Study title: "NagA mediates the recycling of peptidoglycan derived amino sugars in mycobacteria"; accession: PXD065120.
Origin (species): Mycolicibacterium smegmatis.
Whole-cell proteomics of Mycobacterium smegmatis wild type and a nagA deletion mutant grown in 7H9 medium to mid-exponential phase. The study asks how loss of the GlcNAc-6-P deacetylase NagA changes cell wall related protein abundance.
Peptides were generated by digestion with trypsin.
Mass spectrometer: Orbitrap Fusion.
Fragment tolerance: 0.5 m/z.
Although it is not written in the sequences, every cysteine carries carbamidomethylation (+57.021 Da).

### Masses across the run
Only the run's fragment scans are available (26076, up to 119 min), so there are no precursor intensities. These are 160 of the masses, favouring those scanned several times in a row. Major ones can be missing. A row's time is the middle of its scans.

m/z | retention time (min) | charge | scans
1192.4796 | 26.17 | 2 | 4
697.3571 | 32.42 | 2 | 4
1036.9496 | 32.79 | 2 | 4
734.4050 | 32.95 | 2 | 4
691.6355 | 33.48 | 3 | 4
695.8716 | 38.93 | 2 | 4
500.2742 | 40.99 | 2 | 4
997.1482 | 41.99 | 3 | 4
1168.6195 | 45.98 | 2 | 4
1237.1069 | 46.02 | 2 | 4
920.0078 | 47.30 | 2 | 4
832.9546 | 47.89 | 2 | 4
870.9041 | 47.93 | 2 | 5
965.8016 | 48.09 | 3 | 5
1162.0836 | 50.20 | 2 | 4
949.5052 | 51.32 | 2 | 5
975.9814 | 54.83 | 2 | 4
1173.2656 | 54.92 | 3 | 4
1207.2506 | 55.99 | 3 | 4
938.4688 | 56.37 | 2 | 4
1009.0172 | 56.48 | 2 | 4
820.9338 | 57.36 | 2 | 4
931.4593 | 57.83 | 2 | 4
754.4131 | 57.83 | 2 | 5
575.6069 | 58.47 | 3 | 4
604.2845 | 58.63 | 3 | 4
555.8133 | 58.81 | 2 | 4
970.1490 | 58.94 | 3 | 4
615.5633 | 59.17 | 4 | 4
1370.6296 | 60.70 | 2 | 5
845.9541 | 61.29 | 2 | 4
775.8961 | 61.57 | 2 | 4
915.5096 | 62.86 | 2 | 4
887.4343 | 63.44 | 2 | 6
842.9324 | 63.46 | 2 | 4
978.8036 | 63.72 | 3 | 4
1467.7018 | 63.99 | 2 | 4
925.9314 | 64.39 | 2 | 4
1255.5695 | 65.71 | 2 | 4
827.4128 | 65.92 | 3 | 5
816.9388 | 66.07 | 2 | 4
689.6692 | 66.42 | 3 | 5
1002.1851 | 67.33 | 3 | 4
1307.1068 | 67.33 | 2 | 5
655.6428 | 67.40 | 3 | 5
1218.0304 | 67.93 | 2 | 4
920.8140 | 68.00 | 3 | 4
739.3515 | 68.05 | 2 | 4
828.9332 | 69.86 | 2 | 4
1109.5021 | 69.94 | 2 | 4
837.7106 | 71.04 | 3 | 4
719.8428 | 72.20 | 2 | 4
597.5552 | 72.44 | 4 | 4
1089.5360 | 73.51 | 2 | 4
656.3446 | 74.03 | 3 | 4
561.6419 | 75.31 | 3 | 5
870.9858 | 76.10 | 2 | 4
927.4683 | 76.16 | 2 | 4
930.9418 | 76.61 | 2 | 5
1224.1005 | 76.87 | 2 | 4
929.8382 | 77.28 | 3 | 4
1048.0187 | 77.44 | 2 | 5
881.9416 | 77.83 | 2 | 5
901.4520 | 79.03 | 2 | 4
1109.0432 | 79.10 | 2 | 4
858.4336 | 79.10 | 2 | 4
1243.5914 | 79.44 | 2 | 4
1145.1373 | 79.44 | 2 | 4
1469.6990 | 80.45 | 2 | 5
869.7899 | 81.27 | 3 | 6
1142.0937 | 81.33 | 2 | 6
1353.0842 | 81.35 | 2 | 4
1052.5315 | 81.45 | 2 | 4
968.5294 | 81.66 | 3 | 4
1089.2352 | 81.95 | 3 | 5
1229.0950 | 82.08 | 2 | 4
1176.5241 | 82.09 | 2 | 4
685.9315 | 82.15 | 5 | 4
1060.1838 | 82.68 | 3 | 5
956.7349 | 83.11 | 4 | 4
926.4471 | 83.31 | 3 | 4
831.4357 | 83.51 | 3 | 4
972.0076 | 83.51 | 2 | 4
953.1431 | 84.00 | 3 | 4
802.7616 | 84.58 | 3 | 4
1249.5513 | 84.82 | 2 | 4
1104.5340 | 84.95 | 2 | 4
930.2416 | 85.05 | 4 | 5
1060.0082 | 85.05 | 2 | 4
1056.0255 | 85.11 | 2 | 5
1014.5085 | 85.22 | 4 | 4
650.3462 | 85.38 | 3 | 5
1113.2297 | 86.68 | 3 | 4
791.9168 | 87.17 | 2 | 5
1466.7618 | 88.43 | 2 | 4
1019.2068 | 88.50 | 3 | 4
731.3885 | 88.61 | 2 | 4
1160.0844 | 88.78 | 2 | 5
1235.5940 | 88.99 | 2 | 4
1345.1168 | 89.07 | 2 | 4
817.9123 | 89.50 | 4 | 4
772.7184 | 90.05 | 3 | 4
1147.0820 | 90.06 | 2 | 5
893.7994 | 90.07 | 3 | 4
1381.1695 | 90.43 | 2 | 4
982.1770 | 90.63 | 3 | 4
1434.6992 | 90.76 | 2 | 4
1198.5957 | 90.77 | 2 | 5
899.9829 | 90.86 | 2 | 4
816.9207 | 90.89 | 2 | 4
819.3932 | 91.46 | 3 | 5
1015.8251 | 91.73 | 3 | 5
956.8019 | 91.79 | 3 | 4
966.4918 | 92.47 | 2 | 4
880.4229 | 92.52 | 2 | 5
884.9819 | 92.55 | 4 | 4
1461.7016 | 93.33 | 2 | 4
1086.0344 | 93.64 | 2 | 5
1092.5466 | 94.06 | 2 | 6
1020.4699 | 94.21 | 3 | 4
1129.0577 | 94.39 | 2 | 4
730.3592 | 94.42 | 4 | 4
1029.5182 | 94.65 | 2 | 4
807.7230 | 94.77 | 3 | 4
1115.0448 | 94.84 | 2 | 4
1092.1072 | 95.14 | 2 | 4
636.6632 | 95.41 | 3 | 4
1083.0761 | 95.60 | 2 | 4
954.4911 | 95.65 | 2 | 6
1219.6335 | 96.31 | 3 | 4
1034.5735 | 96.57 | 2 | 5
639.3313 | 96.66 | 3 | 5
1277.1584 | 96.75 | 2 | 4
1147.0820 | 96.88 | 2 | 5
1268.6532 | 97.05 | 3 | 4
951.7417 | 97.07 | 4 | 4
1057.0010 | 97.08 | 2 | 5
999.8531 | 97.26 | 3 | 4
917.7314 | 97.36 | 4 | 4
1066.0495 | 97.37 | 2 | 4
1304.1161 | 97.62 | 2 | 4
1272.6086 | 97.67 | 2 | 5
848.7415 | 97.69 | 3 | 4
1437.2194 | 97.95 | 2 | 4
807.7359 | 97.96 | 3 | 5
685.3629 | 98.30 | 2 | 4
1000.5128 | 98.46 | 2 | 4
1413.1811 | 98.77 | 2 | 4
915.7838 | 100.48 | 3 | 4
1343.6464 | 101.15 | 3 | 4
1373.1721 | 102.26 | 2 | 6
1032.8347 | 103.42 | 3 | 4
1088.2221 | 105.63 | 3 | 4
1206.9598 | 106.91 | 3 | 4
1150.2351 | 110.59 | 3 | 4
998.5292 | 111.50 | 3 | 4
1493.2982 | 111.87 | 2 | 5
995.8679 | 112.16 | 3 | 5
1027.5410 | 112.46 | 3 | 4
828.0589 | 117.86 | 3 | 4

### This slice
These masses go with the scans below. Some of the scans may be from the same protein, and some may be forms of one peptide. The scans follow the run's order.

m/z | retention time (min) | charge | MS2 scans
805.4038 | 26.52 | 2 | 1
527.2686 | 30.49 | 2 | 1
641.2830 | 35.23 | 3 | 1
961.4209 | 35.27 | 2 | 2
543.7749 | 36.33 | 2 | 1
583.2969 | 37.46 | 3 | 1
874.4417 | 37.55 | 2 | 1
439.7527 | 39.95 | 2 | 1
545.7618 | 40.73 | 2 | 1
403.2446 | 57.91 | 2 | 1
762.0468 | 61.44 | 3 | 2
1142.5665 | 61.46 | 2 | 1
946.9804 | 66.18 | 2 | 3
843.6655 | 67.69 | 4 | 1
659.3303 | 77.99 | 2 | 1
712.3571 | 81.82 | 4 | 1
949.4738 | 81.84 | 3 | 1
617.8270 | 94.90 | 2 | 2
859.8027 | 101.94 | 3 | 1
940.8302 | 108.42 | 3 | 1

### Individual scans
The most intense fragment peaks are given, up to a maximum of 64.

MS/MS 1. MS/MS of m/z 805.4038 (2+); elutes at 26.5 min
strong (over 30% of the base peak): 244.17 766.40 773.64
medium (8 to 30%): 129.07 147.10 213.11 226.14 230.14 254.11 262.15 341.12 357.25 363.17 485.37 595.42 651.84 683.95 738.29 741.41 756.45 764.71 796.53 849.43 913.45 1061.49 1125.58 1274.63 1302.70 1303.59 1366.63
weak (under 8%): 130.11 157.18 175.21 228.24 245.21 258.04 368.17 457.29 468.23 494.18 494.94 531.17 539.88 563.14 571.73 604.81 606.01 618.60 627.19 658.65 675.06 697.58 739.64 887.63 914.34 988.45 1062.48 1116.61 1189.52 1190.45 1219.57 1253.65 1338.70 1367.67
Peak labels: 147.10: y1, 244.17: y2, 357.25: y3, 485.37: y4, 697.58: y6, 254.11: b2, 766.40: b8, 913.45: b9, 1125.58: b11, 1253.65: b12, 1366.63: b13, 683.95: b13++, 468.23: y4-NH3, 129.07: y1-H2O or a1, 226.14: a2 or y2-H2O, 796.53: precursor-H2O++, 914.34: b9 13C, 1367.67: b13 13C
Proposed peptide: RPGTPAADM[Oxidation]PDQLPK
Confidence in the match: near certain, 99%

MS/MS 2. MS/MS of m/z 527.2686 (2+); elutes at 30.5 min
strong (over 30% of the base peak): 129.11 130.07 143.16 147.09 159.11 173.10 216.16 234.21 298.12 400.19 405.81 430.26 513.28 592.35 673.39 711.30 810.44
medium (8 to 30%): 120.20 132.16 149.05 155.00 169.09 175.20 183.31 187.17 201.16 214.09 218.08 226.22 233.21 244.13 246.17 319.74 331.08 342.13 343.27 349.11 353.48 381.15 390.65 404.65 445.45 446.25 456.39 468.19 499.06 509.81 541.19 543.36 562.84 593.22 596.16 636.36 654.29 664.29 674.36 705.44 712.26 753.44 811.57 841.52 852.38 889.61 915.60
Peak labels: 147.09: y1, 246.17: y2, 343.27: y3, 400.19: y4, 513.28: y5, 673.39: y6, 810.44: y7, 405.81: y7++, 244.13: b2, 381.15: b3, 541.19: b4, 654.29: b5, 711.30: b6, 129.11: y1-H2O, 636.36: b5-H2O, 216.16: a2, 159.11: imm W, 674.36: y6 13C, 712.26: b6 13C, 811.57: y7 13C
Proposed peptide: GWHCLGPVK
Confidence in the match: near certain, 99%

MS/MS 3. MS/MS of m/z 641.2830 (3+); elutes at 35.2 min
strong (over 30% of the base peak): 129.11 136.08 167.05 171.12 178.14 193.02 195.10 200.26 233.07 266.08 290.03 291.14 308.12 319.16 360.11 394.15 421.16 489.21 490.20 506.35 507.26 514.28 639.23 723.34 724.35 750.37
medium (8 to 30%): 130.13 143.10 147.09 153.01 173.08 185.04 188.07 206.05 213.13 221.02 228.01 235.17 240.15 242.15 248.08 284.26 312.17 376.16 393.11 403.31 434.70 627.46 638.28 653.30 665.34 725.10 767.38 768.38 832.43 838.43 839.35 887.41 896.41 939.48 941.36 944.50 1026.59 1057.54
Peak labels: 360.11: y3, 489.21: y4, 723.34: y6, 838.43: y7, 939.48: y8, 129.11: b2, 266.08: b3, 394.15: b4, 638.28: b6, 767.38: b7, 896.41: b8, 248.08: b3-H2O, 376.16: b4-H2O, 136.08: imm Y, 724.35: y6 13C, 839.35: y7 13C
Proposed peptide: GAHQLMEESTDAYEQGR
Confidence in the match: near certain, 99%

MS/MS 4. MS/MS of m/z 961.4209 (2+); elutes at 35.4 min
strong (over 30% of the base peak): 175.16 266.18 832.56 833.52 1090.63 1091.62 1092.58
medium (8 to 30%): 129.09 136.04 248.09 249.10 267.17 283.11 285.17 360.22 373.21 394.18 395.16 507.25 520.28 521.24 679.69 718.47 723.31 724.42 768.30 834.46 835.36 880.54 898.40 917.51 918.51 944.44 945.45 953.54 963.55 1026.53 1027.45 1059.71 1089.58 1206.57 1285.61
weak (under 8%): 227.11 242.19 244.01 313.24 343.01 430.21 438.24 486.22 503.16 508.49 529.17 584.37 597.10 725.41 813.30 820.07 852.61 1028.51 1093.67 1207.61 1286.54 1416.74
The same neutral mass as scan 3, in a different charge state and at about the same time. The peaks in common include that scan's b2, b3, b4, y3 and y6.
Peak labels: 175.16: y1, 360.22: y3, 723.31: y6, 1026.53: y9, 129.09: b2, 266.18: b3, 394.18: b4, 507.25: b5, 820.07: y14-H2O++, 248.09: b3-H2O, 136.04: imm Y
Proposed peptide: GAHQLMEESTDAYEQGR
Confidence in the match: very likely, 90%

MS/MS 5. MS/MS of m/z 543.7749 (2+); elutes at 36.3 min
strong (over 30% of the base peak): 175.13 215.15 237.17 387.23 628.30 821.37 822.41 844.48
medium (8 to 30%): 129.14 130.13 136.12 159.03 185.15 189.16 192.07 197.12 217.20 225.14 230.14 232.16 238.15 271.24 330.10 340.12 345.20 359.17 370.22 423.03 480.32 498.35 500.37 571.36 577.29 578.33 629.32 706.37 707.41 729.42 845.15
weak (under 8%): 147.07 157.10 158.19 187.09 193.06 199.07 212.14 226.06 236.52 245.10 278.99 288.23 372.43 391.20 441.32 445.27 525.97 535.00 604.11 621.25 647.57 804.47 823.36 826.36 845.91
Peak labels: 175.13: y1, 387.23: y3, 500.37: y4, 571.36: y5, 628.30: y6, 729.42: y7, 844.48: y8, 423.03: y8++, 157.10: y1-H2O, 158.19: y1-NH3, 370.22: y3-NH3, 826.36: y8-H2O, 225.14: b2-H2O, 340.12: b3-H2O, 441.32: b4-H2O, 215.15: a2, 330.10: a3, 629.32: y6 13C
Proposed peptide: EIDTGALPDR
Confidence in the match: near certain, 99%

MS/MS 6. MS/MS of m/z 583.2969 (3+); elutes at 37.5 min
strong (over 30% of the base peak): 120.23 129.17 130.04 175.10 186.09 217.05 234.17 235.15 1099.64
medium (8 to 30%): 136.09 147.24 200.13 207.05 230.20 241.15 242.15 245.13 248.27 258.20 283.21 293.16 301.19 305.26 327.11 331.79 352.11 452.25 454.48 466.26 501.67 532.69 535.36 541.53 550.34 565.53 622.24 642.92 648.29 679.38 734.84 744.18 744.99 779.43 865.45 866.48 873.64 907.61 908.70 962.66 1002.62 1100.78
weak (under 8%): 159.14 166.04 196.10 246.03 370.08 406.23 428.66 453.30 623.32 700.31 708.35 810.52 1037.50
Peak labels: 147.24: y1, 248.27: y2, 305.26: y3, 452.25: y4, 565.53: y5, 283.21: y5++, 679.38: y6, 865.45: y8, 1002.62: y9, 501.67: y9++, 1099.64: y10, 550.34: y10++, 642.92: y12++, 700.31: y13++, 744.18: y14++, 175.10: b3++, 535.36: b10++, 129.17: y1-H2O, 230.20: y2-H2O, 541.53: y10-H2O++, 245.13: b2-NH3, 234.17: a2, 120.23: imm F, 866.48: y8 13C, 1100.78: y10 13C
Proposed peptide: NFSDGKPHSVNIFGTK
Confidence in the match: near certain, 99%

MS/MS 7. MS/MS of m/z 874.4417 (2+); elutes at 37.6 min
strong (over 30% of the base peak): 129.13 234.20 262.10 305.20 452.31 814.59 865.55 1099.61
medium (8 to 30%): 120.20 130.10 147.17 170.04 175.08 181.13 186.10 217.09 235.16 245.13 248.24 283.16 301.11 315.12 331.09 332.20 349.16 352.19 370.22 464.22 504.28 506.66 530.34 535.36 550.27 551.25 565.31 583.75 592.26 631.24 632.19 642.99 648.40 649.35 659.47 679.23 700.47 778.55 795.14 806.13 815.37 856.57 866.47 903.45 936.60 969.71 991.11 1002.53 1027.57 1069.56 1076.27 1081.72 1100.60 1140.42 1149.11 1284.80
The same neutral mass as scan 6, at another charge and at about the same time. Shared peaks include that scan's y2, y3, y4, y5, y9, y10, y12++ and y13++.
Peak labels: 147.17: y1, 248.24: y2, 305.20: y3, 452.31: y4, 565.31: y5, 778.55: y7, 1002.53: y9, 1099.61: y10, 1284.80: y12, 642.99: y12++, 700.47: y13++, 262.10: b2, 349.16: b3, 464.22: b4, 649.35: b6, 1069.56: b10, 129.13: y1-H2O, 245.13: b2-NH3, 331.09: b3-H2O, 332.20: b3-NH3, 504.28: b5-NH3, 631.24: b6-H2O, 234.20: a2, 120.20: imm F, 1100.60: y10 13C
Proposed peptide: NFSDGKPHSVNIFGTK
Confidence in the match: near certain, 99%

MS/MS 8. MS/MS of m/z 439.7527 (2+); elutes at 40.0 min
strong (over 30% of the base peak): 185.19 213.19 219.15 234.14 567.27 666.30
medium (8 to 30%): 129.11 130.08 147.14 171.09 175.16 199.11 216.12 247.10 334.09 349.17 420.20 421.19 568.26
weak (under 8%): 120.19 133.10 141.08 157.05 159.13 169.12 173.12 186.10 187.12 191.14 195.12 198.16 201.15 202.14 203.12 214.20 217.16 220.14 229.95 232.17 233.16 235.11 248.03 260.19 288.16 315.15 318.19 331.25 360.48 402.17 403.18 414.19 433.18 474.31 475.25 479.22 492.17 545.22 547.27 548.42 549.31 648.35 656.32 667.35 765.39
Peak labels: 147.14: y1, 234.14: y2, 349.17: y3, 420.20: y4, 567.27: y5, 666.30: y6, 334.09: y6++, 765.39: y7, 213.19: b2, 129.11: y1-H2O, 216.12: y2-H2O, 331.25: y3-H2O, 402.17: y4-H2O, 549.31: y5-H2O, 648.35: y6-H2O, 195.12: b2-H2O, 185.19: a2, 120.19: imm F, 421.19: y4 13C, 568.26: y5 13C, 667.35: y6 13C
Proposed peptide: LVVFADSK
Confidence in the match: near certain, 99%

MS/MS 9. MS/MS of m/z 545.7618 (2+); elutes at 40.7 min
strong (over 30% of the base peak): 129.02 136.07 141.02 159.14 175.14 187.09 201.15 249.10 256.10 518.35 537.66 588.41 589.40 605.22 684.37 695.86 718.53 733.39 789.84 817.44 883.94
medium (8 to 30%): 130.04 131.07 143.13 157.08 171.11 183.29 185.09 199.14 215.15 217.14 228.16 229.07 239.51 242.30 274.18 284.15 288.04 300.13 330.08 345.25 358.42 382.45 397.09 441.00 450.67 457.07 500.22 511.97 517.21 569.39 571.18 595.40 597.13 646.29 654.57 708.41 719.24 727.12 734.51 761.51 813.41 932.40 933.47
Peak labels: 175.14: y1, 518.35: y4, 589.40: y5, 718.53: y6, 187.09: b2, 157.08: y1-H2O, 345.25: a3
Proposed peptide: ADWEALTER
Confidence in the match: near certain, 98%

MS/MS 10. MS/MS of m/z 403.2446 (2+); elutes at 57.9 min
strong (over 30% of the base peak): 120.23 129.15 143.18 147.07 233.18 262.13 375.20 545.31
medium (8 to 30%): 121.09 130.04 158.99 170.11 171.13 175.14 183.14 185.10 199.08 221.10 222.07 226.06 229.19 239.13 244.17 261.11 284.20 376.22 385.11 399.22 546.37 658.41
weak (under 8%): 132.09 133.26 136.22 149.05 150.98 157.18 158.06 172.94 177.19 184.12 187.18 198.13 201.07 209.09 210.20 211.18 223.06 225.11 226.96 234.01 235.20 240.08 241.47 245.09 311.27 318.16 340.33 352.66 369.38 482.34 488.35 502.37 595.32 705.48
Peak labels: 147.07: y1, 262.13: y2, 375.20: y3, 488.35: y4, 545.31: y5, 658.41: y6, 261.11: b2, 318.16: b3, 129.15: y1-H2O, 233.18: a2, 376.22: y3 13C, 546.37: y5 13C
Proposed peptide: FLGIIDK
Confidence in the match: near certain, 99%

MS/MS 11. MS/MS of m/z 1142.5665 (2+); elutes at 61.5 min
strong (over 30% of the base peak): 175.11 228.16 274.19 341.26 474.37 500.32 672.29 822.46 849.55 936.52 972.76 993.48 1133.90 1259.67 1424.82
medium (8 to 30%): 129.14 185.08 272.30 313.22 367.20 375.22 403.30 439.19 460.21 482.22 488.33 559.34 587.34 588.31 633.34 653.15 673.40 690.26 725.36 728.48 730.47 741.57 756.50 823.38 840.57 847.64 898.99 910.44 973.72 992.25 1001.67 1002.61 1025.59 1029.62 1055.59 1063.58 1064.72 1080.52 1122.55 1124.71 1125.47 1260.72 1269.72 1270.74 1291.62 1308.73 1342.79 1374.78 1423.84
Peak labels: 175.11: y1, 274.19: y2, 403.30: y3, 500.32: y4, 725.36: y6, 822.46: y7, 936.52: y8, 993.48: y9, 1122.55: y10, 1259.67: y11, 1374.78: y12, 756.50: y13++, 849.55: y14++, 898.99: y15++, 972.76: y16++, 228.16: b3, 341.26: b4, 488.33: b5, 587.34: b6, 910.44: b8, 1025.59: b9, 1291.62: b11, 1055.59: b19++, 482.22: y4-H2O, 840.57: y14-H2O++, 313.22: a4, 460.21: a5, 559.34: a6, 1133.90: precursor-H2O++, 823.38: y7 13C, 1260.72: y11 13C
Proposed peptide: GGLLFVWHDHEGNPPQPEVR
Confidence in the match: near certain, 99%

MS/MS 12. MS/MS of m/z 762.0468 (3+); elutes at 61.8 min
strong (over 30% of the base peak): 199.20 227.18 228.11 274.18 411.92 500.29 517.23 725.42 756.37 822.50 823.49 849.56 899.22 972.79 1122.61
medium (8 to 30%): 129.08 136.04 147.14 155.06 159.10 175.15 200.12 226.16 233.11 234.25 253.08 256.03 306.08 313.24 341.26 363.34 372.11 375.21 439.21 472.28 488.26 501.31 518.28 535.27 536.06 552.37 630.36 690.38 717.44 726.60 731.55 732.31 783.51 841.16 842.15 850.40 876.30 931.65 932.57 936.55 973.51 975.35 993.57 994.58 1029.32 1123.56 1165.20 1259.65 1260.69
Same neutral mass as scan 11, in a different charge state and at about the same time. Shared peaks include that scan's y7, y8, y9, y10, y11, y14++, y15++ and y16++.
Peak labels: 175.15: y1, 274.18: y2, 500.29: y4, 725.42: y6, 363.34: y6++, 822.50: y7, 411.92: y7++, 936.55: y8, 993.57: y9, 1122.61: y10, 1259.65: y11, 630.36: y11++, 849.56: y14++, 899.22: y15++, 972.79: y16++, 1029.32: y17++, 228.11: b3, 341.26: b4, 932.57: b17-H2O++, 313.24: a4, 159.10: imm W, 501.31: y4 13C, 726.60: y6 13C, 823.49: y7 13C, 1123.56: y10 13C, 1260.69: y11 13C
Proposed peptide: GGLLFVWHDHEGNPPQPEVR
Confidence in the match: near certain, 99%

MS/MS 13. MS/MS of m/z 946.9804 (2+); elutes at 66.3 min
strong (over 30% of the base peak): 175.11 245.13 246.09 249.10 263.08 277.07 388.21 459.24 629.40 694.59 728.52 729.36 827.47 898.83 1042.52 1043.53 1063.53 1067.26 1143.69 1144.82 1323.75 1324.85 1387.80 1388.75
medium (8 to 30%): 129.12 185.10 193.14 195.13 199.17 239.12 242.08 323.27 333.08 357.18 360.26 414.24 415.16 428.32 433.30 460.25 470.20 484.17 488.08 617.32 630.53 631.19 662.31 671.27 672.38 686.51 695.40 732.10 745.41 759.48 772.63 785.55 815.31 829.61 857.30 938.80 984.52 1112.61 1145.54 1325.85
Peak labels: 175.11: y1, 388.21: y4, 459.24: y5, 629.40: y7, 728.52: y8, 827.47: y9, 414.24: y9++, 1042.52: y11, 1143.69: y12, 1387.80: y14, 694.59: y14++, 277.07: b2, 249.10: a2, 630.53: y7 13C, 1144.82: y12 13C
Proposed peptide: FEAGTPM[Oxidation]TSQVVGLAAAAR
Confidence in the match: near certain, 99%

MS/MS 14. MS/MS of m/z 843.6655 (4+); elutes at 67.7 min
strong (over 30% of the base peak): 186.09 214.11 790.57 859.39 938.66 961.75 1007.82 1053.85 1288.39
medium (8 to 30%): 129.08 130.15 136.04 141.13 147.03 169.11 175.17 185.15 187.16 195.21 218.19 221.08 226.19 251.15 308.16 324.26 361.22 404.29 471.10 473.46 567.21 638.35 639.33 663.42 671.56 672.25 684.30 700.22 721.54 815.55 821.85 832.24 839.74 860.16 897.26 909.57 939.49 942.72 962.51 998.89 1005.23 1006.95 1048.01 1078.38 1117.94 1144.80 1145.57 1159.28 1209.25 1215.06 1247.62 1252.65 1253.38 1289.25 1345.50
Peak labels: 147.03: y1, 218.19: y2, 404.29: y4, 567.21: y5, 638.35: y6, 909.57: y9, 832.24: y16++, 938.66: y18++, 1006.95: y19++, 1209.25: y22++, 1252.65: y23++, 1288.39: y24++, 942.72: y26+++, 1053.85: y29+++, 214.11: b2, 361.22: b3, 684.30: b6, 129.08: y1-H2O, 186.09: a2, 859.39: y24+++ or b23+++, 961.75: y27+++ or b17++, 136.04: imm Y
Proposed peptide: NVFEGHIASQYLHNVGRPDVNDLGTAYGEAK
Confidence in the match: near certain, 99%

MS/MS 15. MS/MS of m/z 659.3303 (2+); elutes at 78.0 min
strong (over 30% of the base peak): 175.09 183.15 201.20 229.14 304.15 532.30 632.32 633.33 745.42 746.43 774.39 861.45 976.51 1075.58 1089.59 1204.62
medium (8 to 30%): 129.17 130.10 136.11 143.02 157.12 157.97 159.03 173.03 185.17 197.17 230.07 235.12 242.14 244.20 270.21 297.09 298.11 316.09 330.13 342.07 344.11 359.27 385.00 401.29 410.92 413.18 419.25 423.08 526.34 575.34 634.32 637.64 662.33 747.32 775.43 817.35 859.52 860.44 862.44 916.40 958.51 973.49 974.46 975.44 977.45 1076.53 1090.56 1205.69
Peak labels: 175.09: y1, 304.15: y2, 419.25: y3, 532.30: y4, 774.39: y6, 861.45: y7, 976.51: y8, 1089.59: y9, 1204.62: y10, 229.14: b2, 157.12: y1-H2O, 958.51: y8-H2O, 526.34: b5-H2O, 201.20: a2, 775.43: y6 13C, 862.44: y7 13C, 977.45: y8 13C, 1090.56: y9 13C, 1205.69: y10 13C
Proposed peptide: IDLDSLELDER
Confidence in the match: near certain, 99%

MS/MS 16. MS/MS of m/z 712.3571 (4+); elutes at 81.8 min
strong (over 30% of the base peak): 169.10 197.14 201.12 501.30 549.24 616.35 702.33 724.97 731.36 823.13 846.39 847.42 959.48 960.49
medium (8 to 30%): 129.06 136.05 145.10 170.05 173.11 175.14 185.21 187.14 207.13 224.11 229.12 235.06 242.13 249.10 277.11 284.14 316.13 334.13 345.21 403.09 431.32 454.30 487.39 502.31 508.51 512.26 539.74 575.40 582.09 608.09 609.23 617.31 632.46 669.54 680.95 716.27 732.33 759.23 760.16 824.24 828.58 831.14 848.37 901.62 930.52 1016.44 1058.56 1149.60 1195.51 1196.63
Peak labels: 175.14: y1, 345.21: y3, 173.11: y3++, 501.30: y5, 616.35: y6, 731.36: y7, 846.39: y8, 959.48: y9, 1058.56: y10, 724.97: y21+++, 145.10: b2, 242.13: b3, 575.40: b6, 831.14: b17++, 224.11: b3-H2O, 502.31: y5 13C, 732.33: y7 13C, 847.42: y8 13C, 960.49: y9 13C
Proposed peptide: GSPVSFVVDGVHAHDVGQVLDDDGVAVR
Confidence in the match: near certain, 99%

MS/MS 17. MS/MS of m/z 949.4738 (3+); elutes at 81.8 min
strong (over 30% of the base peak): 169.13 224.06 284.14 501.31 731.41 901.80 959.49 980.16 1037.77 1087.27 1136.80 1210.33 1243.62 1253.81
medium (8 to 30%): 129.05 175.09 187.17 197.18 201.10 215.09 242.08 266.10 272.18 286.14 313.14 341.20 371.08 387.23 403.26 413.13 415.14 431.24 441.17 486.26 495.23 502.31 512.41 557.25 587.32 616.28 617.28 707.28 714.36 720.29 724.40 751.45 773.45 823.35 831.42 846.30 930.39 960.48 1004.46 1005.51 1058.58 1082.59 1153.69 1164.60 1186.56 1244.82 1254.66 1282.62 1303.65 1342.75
The same neutral mass as scan 16, in a different charge state and at about the same time. Shared peaks include scan 16's b3, y1, y5, y6, y7, y8, y9 and y10.
Peak labels: 175.09: y1, 501.31: y5, 616.28: y6, 731.41: y7, 846.30: y8, 959.49: y9, 1058.58: y10, 1186.56: y11, 1243.62: y12, 1342.75: y13, 980.16: y19++, 1037.77: y20++, 1087.27: y21++, 1136.80: y22++, 1210.33: y23++, 1253.81: y24++, 1303.65: y25++, 242.08: b3, 341.20: b4, 773.45: b8, 714.36: y7-NH3, 224.06: b3-H2O, 557.25: b6-H2O, 313.14: a4, 901.80: y17++ or y26+++, 1164.60: b23-H2O++ or b12-NH3, 502.31: y5 13C, 960.48: y9 13C, 1244.82: y12 13C
Proposed peptide: GSPVSFVVDGVHAHDVGQVLDDDGVAVR
Confidence in the match: near certain, 99%

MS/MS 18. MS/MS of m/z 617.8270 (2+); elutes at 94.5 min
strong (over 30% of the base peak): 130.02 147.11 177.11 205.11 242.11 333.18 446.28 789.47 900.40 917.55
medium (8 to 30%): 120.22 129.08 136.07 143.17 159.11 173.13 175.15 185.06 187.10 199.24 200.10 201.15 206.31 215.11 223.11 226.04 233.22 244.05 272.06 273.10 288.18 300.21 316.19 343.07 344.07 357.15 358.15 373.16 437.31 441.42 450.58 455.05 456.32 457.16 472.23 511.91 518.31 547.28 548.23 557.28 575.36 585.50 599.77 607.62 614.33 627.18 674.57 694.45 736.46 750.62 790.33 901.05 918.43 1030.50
Peak labels: 147.11: y1, 333.18: y2, 575.36: y4, 789.47: y6, 917.55: y7, 1030.50: y8, 205.11: b2, 129.08: y1-H2O, 316.19: y2-NH3, 557.28: y4-H2O, 187.10: b2-H2O, 300.21: b3-H2O, 177.11: a2, 446.28: y3 or b4, 120.22: imm F, 159.11: imm W, 790.33: y6 13C, 918.43: y7 13C
Proposed peptide: GFLQDVEIWK
Confidence in the match: near certain, 99%

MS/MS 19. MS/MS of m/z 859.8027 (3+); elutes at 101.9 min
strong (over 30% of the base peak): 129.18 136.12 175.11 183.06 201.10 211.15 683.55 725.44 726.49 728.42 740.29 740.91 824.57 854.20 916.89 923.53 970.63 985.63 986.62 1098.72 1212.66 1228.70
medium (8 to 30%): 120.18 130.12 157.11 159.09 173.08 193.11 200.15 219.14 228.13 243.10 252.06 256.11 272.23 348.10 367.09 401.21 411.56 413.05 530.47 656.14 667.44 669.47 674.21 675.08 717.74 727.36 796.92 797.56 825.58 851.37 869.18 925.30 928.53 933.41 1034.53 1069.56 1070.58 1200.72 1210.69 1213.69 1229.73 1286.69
Peak labels: 175.11: y1, 530.47: y4, 728.42: y6, 928.53: y8, 985.63: y9, 1098.72: y10, 1212.66: y11, 1034.53: y19++, 228.13: b2, 256.11: b4++, 725.44: b6, 824.57: b7, 413.05: b7++, 923.53: b8, 1070.58: b9, 1228.70: b11, 683.55: b12++, 740.29: b13++, 796.92: b14++, 157.11: y1-H2O, 211.15: b2-NH3, 1210.69: b11-H2O, 129.18: a1, 200.15: a2, 854.20: precursor-H2O+++, 120.18: imm F, 159.09: imm W, 986.62: y9 13C, 1213.69: y11 13C, 1229.73: b11 13C
Proposed peptide: RAPWVDVVFGTHNIGSLPTLLER
Confidence in the match: near certain, 99%

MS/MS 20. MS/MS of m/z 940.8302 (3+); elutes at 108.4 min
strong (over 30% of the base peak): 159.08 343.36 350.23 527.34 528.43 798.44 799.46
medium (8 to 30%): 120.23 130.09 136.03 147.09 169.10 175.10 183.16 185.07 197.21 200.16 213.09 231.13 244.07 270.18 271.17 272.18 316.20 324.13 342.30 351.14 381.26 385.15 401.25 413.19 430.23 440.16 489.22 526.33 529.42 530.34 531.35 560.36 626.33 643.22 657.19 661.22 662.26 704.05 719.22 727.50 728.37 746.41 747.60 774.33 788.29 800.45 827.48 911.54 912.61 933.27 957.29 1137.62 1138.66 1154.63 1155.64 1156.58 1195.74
Peak labels: 147.09: y1, 343.36: y3, 430.23: y4, 527.34: y5, 626.33: y6, 727.50: y7, 798.44: y8, 911.54: y9, 1154.63: y11, 213.09: b2, 350.23: b3, 560.36: b5, 746.41: b6, 704.05: b12++, 130.09: y1-NH3, 413.19: y4-NH3, 185.07: a2, 1137.62: b9 or y11-NH3, 159.08: imm W, 528.43: y5 13C
Proposed peptide: VLHPIWEFDGPDLFGWIATVPSPVK
Confidence in the match: near certain, 99%

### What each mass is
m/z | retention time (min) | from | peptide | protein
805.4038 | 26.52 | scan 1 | RPGTPAADM[Oxidation]PDQLPK | miaB
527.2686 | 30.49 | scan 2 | GWHCLGPVK | kshA
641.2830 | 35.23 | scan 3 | GAHQLMEESTDAYEQGR | csd
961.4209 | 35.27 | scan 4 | GAHQLMEESTDAYEQGR | csd
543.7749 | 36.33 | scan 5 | EIDTGALPDR | kshA
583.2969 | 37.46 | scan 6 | NFSDGKPHSVNIFGTK | kshA
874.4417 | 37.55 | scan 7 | NFSDGKPHSVNIFGTK | kshA
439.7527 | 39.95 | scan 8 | LVVFADSK | kshA
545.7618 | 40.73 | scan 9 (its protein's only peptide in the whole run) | ADWEALTER | nrdB (rests on one peptide)
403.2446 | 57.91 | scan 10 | FLGIIDK | miaB
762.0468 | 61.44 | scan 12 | GGLLFVWHDHEGNPPQPEVR | kshA
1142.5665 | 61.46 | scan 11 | GGLLFVWHDHEGNPPQPEVR | kshA
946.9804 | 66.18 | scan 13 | FEAGTPM[Oxidation]TSQVVGLAAAAR | csd
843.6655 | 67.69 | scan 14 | NVFEGHIASQYLHNVGRPDVNDLGTAYGEAK | kshA
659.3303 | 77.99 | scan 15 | IDLDSLELDER | csd
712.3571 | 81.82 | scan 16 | GSPVSFVVDGVHAHDVGQVLDDDGVAVR | csd
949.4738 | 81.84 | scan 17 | GSPVSFVVDGVHAHDVGQVLDDDGVAVR | csd
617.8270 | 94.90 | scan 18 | GFLQDVEIWK | kshA
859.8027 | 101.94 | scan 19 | RAPWVDVVFGTHNIGSLPTLLER | miaB
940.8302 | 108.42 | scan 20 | VLHPIWEFDGPDLFGWIATVPSPVK | Uncharacterized protein (I7FEY9)

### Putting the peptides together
- Scans 1, 10 and 19: 3 peptides of tRNA-2-methylthio-N(6)-dimethylallyladenosine synthase (miaB, A0QVX5). These scans cover residues 114-136, 309-315 and 364-378 of its 512 residues.
- Scans 2, 5, 6, 7, 8, 11, 12, 14 and 18: 7 peptides of 3-ketosteroid-9-alpha-monooxygenase, oxygenase component (kshA, A0R4R3). These scans cover residues 10-19, 23-55, 121-140, 193-223 and 298-307 of its 383 residues.
- Scans 3, 4, 13, 15, 16 and 17: 4 peptides of Cysteine desulfurase (csd, I7FDC2). These scans cover residues 62-78, 160-170, 279-297 and 340-367 of its 414 residues.